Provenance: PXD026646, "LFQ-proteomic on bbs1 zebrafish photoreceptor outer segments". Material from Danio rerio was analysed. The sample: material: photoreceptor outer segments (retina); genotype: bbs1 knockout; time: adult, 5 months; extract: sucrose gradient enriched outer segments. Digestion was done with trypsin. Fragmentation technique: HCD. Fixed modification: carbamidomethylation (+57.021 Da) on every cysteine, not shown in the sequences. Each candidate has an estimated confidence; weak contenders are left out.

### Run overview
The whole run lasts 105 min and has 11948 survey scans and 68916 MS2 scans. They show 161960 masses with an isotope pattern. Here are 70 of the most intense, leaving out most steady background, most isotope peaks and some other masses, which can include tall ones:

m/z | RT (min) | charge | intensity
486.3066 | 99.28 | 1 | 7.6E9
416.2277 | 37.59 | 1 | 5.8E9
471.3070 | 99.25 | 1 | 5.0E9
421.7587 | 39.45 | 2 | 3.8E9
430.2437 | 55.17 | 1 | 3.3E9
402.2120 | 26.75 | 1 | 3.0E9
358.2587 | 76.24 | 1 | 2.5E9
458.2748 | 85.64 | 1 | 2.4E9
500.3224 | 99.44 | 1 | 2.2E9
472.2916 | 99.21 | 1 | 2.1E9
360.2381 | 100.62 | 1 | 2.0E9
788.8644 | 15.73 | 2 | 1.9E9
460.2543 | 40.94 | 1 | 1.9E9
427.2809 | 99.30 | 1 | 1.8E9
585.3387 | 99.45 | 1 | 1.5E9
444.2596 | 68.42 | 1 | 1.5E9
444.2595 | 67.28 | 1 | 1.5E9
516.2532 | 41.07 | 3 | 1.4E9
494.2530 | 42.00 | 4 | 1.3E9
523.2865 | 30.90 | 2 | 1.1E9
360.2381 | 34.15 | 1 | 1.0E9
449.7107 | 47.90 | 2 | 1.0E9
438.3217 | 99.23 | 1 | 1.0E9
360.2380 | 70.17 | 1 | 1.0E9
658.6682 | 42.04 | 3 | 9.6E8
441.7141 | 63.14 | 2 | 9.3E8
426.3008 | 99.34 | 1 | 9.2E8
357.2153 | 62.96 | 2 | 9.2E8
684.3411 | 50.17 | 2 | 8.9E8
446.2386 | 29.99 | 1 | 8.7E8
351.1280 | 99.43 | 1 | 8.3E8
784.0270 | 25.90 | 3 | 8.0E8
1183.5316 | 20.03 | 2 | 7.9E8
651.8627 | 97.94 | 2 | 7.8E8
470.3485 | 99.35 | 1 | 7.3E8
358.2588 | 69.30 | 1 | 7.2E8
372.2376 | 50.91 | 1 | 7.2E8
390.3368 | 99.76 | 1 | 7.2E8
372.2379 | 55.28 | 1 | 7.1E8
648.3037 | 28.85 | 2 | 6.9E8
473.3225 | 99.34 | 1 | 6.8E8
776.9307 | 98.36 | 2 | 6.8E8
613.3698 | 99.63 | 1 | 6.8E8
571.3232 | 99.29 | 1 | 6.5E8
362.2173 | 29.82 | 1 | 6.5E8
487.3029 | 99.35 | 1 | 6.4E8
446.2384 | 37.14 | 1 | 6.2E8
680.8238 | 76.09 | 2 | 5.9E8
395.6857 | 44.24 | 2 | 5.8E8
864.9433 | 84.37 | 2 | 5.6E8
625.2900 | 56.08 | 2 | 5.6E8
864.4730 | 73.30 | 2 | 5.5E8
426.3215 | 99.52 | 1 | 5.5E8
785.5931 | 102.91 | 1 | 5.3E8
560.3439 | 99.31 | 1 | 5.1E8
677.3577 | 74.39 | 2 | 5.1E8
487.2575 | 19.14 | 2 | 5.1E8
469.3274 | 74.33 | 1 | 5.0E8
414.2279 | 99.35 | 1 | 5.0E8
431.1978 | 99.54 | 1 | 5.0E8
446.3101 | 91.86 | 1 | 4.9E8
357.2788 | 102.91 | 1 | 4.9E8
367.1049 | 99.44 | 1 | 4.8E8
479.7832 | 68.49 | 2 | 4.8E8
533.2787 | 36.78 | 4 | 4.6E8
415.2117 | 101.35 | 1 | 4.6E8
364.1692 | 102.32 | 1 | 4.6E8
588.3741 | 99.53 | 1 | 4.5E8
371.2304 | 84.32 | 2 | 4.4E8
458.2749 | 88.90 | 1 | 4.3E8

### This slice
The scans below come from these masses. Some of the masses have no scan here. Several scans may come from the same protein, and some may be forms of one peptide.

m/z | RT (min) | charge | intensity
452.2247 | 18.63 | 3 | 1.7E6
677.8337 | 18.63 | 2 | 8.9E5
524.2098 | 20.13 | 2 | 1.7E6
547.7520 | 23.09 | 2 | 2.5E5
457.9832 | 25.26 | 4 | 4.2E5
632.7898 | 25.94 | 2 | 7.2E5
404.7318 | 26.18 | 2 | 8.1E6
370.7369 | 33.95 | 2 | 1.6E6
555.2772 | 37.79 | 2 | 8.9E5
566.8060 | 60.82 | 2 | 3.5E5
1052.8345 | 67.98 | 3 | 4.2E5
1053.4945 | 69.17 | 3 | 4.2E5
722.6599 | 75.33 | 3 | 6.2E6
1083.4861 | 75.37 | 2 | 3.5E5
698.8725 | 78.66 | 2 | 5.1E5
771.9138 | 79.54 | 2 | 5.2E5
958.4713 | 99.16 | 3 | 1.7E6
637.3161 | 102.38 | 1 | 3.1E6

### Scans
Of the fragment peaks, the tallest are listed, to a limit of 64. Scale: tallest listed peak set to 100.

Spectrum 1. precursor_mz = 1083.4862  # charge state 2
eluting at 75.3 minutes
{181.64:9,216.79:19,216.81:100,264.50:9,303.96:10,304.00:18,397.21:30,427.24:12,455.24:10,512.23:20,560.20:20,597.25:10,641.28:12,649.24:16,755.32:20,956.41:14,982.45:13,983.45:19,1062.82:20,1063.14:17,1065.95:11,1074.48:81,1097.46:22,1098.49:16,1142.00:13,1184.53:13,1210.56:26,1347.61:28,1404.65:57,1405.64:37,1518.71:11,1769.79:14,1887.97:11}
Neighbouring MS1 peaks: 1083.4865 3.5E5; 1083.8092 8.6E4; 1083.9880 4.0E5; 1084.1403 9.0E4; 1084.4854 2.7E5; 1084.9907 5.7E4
Ions assigned: y3 +SYK at 397.21, y4 +D at 512.23, y5 +E at 641.28, y6 +N at 755.32, y8 +NL at 982.45, y9 +D at 1097.46, y10 +L at 1210.56, y11 +H at 1347.61, y12 +G at 1404.65, y17^2+ at 983.45, b6 at 649.24, b9 +IGH at 956.41, b11 +LD at 1184.53, b16 at 1769.79, b5-18 at 560.20, precursor-18^2+ at 1074.48
Proposed sequence: EAFDDAIGHLDNLNEDSYK
Posterior probability: 99%

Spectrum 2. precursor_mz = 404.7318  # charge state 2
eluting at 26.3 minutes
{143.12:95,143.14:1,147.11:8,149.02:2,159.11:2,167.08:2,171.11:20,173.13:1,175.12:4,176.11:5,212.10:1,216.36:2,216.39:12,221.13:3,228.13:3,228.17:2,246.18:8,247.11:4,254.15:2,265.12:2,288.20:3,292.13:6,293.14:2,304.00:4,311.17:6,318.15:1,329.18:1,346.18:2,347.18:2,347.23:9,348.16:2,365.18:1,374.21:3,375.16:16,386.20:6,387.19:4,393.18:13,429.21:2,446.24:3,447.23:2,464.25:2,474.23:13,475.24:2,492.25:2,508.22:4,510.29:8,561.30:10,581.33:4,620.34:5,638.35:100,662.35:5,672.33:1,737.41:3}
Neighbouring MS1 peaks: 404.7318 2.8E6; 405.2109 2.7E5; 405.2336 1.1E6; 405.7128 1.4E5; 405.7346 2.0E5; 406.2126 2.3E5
Ions assigned: y1 +K at 147.11, y2 +V at 246.18, y3 +T at 347.23, y4 +Y at 510.29, y5 +Q at 638.35, b2 +VA at 171.11, b6 at 662.35, y2-18 at 228.17, y5-18 at 620.34, a2 at 143.12, int YT-18 at 247.11, int YT at 265.12, int QY at 292.13, int QYT-18 at 375.16, int QYT at 393.18, int QYTV at 492.25
Proposed sequence: VAQYTVK
Posterior probability: 75%

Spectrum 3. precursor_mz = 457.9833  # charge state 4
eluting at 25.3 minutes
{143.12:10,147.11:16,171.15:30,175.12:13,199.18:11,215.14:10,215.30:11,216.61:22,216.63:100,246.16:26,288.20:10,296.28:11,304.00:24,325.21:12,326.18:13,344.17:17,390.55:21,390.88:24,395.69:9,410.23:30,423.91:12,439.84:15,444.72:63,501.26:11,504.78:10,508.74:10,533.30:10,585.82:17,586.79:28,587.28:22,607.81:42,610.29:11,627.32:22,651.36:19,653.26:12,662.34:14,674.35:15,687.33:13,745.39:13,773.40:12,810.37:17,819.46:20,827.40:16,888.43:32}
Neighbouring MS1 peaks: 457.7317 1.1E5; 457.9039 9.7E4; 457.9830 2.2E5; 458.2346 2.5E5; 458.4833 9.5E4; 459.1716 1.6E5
Ions assigned: y1 +K at 147.11, y4 +EEK at 533.30, y5 +E at 662.34, y7 +PE at 888.43, y7^2+ at 444.72, y8^2+ +L at 501.26, b5 at 627.32, b7 +AE at 827.40, b5-17 at 610.29, b7-17 at 810.37
Proposed sequence: QRVENAELPEEEEKK via the M+1 peak
Posterior probability: 90%

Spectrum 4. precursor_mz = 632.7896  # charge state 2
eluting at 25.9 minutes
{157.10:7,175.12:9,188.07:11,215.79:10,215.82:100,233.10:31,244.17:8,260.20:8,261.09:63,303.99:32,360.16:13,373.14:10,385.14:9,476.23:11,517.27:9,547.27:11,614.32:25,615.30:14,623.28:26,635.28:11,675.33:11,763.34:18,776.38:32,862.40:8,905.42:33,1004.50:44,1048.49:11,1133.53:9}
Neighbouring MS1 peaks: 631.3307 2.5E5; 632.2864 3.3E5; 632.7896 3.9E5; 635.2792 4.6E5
Ions assigned: y4 at 476.23, y5 +A at 547.27, y6 +Q at 675.33, y7 +T at 776.38, y8 +E at 905.42, y9 +V at 1004.50, y10 +E at 1133.53, b2 +ME at 261.09, b3 +V at 360.16, a2 at 233.10
Proposed sequence: MEVETQAEAEK
Posterior probability: 99%

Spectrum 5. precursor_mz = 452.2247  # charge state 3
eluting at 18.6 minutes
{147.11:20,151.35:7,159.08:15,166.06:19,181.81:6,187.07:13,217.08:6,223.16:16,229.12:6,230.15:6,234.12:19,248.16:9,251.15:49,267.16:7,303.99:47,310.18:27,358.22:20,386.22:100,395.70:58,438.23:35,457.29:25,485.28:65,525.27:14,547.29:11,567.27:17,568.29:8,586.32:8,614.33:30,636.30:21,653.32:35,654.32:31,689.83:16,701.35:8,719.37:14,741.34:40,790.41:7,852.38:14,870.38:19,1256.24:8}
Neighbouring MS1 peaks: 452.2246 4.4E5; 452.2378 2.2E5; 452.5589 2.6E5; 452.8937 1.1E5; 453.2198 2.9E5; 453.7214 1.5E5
Ions assigned: y1 +K at 147.11, y2 +Y at 310.18, y4 +GA at 438.23, y5 +E at 567.27, y6 +S at 654.32, y7 +S at 741.34, y8 +E at 870.38, b4 at 386.22, b5 +V at 485.28, b6 +E at 614.33, b7 +S at 701.35, y6-18 at 636.30, y8-18 at 852.38, a4 at 358.22, a5 at 457.29, int AS at 159.08, int EG at 187.07, int ES at 217.08
Proposed sequence: RASAVESSEGAYK
Posterior probability: 99%

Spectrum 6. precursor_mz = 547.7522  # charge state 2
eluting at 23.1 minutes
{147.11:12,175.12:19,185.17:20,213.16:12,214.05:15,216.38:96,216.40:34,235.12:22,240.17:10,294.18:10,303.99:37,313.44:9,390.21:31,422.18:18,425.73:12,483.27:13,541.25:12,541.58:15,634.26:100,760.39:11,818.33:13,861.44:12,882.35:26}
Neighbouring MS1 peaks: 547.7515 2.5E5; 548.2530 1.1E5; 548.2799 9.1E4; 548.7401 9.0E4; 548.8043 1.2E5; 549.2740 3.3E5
Ions assigned: y1 +R at 175.12, y3 +SC at 422.18, y5 +PD at 634.26, y7 +TM(ox) at 882.35, b2 +VL at 213.16, a2 at 185.17
Proposed sequence: VLTM(ox)PDSCR
Posterior probability: 98%

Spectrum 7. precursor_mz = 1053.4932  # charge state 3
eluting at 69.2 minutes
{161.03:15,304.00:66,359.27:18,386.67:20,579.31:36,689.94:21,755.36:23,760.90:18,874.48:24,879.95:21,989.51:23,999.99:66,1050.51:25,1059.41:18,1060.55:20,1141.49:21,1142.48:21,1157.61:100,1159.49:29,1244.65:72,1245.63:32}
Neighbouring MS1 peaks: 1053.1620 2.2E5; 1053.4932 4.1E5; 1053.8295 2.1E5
Ions assigned: y3 +VLK at 359.27, y8 at 874.48, y9 +D at 989.51, y10 +A at 1060.55, y11 +P at 1157.61, y11^2+ at 579.31, y12 +S at 1244.65, y20^2+ at 999.99, y21^2+ +T at 1050.51, b13 at 1159.49, b13-18 at 1141.49, b13-17 at 1142.48
Proposed sequence: GGN(deam)GNTSPSGDITPGSPSTDISPADGEETVVLK via the M+1 peak
Posterior probability: 75%
Could also be: GGNGN(deam)TSPSGDITPGSPSTDISPADGEETVVLK via the M+1 peak (15%)

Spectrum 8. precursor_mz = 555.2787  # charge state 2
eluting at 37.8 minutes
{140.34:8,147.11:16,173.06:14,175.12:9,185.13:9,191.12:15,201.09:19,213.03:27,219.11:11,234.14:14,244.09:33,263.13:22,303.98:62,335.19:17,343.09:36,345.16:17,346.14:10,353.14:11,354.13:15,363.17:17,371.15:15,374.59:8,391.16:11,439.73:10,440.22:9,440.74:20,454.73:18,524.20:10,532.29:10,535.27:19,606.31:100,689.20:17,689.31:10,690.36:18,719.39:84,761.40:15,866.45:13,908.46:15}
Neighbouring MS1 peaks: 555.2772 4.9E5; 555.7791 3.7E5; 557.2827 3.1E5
Ions assigned: y1 +K at 147.11, y2 +S at 234.14, y3 +T at 335.19, y5 +AE at 535.27, y6 +A at 606.31, y7 +I at 719.39, y8 +F at 866.45, b2 +GD at 173.06, b3 +A at 244.09, b4 +F at 391.16, a4 at 363.17, int IA at 185.13, int AF-28 at 191.12, int AE at 201.09, int AF at 219.11
Proposed sequence: GDAFIAAETSK
Posterior probability: 99%

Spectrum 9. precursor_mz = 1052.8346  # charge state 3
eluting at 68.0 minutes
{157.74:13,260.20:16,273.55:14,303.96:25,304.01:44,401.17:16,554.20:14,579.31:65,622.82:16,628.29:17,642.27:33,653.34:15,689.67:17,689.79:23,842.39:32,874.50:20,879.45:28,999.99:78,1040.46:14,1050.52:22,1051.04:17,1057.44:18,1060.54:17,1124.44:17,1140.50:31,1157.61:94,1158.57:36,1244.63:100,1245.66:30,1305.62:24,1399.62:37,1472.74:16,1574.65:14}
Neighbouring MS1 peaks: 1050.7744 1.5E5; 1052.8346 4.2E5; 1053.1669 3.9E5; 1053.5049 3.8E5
Ions assigned: y2 +LK at 260.20, y8 at 874.50, y10 +AD at 1060.54, y11 +P at 1157.61, y11^2+ at 579.31, y12 +S at 1244.63, y12^2+ at 622.82, y14 +DI at 1472.74, y17^2+ +PST at 879.45, y20^2+ +PGS at 999.99, y21^2+ +T at 1050.52, b12 at 1057.44, b16 at 1399.62, b13-18 at 1140.50, int PSTD at 401.17
Proposed sequence: GGNGNTSPSGDITPGSPSTDISPADGEETVVLK
Posterior probability: 90%

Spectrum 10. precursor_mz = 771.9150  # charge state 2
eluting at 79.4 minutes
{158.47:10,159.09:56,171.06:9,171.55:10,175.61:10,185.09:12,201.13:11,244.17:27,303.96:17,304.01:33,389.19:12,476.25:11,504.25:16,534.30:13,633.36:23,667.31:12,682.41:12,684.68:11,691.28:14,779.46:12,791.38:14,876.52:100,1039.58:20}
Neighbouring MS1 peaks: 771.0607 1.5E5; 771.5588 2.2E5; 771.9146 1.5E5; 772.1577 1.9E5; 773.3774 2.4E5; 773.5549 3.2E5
Ions assigned: y2 +PK at 244.17, y6 at 682.41, y7 +P at 779.46, y8 +P at 876.52, y9 +Y at 1039.58, b2 +PS at 185.09, b5 +TFA at 504.25, b6 +Y at 667.31, int PPPLEV at 633.36
Proposed sequence: PSTFAYPPPLEVPK
Posterior probability: 90%

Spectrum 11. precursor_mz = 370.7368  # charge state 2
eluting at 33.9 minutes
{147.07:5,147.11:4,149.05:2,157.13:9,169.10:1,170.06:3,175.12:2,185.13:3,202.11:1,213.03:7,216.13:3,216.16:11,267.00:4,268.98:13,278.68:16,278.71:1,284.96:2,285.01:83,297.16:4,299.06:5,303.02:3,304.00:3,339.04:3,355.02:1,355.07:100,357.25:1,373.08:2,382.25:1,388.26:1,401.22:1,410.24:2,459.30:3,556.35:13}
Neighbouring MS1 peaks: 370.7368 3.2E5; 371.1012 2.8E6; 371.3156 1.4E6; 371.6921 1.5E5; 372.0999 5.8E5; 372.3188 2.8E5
Ions assigned: y1 +K at 147.11, y3 +QL at 388.26, y4 +A at 459.30, y5 +P at 556.35, y5^2+ at 278.68, b2 +AL at 185.13, a2 at 157.13
Proposed sequence: ALPAQLK
Posterior probability: 95%

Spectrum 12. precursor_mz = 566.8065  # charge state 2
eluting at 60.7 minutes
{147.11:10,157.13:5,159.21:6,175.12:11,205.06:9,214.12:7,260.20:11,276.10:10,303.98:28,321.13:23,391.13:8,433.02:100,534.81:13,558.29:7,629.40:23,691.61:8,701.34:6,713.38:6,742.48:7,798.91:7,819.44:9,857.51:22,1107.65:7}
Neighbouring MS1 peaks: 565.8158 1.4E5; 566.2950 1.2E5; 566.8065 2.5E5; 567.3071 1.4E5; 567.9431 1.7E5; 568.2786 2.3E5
Ions assigned: y1 +K at 147.11, y2 +L at 260.20, y6 at 629.40, y7 +I at 742.48, y8 +D at 857.51, b2 +M(ox)G at 205.06, b3 +A at 276.10, b4 +D at 391.13, precursor-64^2+ at 534.81, precursor-17^2+ at 558.29
Proposed sequence: M(ox)GADIANLALK
Posterior probability: 99%

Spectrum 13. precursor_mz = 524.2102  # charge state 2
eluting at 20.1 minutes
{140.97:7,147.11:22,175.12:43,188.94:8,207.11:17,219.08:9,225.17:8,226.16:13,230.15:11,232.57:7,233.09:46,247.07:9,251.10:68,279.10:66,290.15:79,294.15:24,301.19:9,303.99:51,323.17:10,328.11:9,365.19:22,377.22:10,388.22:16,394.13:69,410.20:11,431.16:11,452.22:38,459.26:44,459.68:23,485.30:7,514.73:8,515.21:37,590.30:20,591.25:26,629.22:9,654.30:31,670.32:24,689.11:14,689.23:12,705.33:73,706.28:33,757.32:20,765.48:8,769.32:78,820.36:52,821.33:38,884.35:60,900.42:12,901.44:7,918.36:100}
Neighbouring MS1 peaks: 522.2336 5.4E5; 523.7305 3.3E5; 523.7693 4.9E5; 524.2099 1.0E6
Ions assigned: y1 +K at 147.11, y2 +M(ox) at 294.15, y3 +A at 365.19, y4 +S at 452.22, y6 +MA at 654.30, y7 +D at 769.32, y8 +D at 884.35, b2 +YD at 279.10, b3 +D at 394.13, y2-64 at 230.15, y3-64 at 301.19, y4-64 at 388.22, y5-64 at 459.26, y6-64 at 590.30, y7-64 at 705.33, y8-64 at 820.36, a2 at 251.10
Proposed sequence: YDDMASAM(ox)K
Posterior probability: 90%
Could also be: YDDMAASM(ox)K (5%)
Probable co-eluting peptide: KPDDWDDR, 2+, precursor 523.73. Ions: y1 at 175.12, b2 at 226.16, y2 at 290.15, y4 at 591.25, y5 at 706.28, b6 at 757.32, y7 at 918.36

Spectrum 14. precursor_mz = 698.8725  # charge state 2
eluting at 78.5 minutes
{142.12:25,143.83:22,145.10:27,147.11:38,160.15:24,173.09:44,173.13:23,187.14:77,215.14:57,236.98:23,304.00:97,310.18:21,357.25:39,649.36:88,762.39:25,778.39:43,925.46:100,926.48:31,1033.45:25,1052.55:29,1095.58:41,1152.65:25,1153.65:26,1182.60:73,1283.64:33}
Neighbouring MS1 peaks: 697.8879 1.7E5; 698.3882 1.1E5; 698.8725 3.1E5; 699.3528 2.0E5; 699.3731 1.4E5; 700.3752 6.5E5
Ions assigned: y1 +K at 147.11, y2 +Y at 310.18, y5 +PEL at 649.36, y6 +E at 778.39, y7 +F at 925.46, y9 +GL at 1095.58, y10 +S at 1182.60, y11 +T at 1283.64, b2 +IT at 215.14, a2 at 187.14
Proposed sequence: ITSGLFEPELYK
Posterior probability: 99%

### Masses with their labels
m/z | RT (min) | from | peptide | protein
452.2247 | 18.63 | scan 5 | RASAVESSEGAYK | ywhah
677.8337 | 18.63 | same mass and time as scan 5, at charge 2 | RASAVESSEGAYK | ywhah
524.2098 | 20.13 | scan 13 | YDDMASAM(ox)K | ywhah
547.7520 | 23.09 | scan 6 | VLTM(ox)PDSCR | psmd1
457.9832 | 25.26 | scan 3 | QRVENAELPEEEEKK via the M+1 peak | psmd1
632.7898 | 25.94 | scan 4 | MEVETQAEAEK | psmd1
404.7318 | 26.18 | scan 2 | VAQYTVK (uncertain) | chd3, if the peptide is right
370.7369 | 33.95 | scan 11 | ALPAQLK | psmd1
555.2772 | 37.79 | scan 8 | GDAFIAAETSK | pa2g4b
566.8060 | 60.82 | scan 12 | M(ox)GADIANLALK | pa2g4b
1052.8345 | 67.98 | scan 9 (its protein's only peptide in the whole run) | GGNGNTSPSGDITPGSPSTDISPADGEETVVLK | slc7a5 (rests on one peptide)
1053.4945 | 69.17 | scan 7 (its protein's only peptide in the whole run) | GGN(deam)GNTSPSGDITPGSPSTDISPADGEETVVLK via the M+1 peak (uncertain) | slc7a5 (rests on one peptide)
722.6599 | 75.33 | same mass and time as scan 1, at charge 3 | EAFDDAIGHLDNLNEDSYK | ywhah
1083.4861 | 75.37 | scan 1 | EAFDDAIGHLDNLNEDSYK | ywhah
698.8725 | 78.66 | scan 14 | ITSGLFEPELYK | pa2g4b
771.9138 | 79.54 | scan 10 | PSTFAYPPPLEVPK | psmd1
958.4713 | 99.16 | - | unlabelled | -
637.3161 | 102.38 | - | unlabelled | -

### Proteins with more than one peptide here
- Scans 1, 5 and 13: 3 peptides of 14-3-3 protein eta (ywhah, Q7T3G2). These scans cover residues 20-28, 143-155 and 198-216 of its 246 residues.
- Scans 3, 4, 6, 10 and 11: 5 peptides of 26S proteasome non-ATPase regulatory subunit 1 (psmd1, F1QK93). These scans cover residues 111-125, 809-822, 855-865 and 895-910 of its 964 residues.
- Scans 8, 12 and 14: 3 peptides of Proliferation-associated 2G4, b (pa2g4b, Q6PHD8). These scans cover residues 23-33, 52-62 and 333-344 of its 394 residues.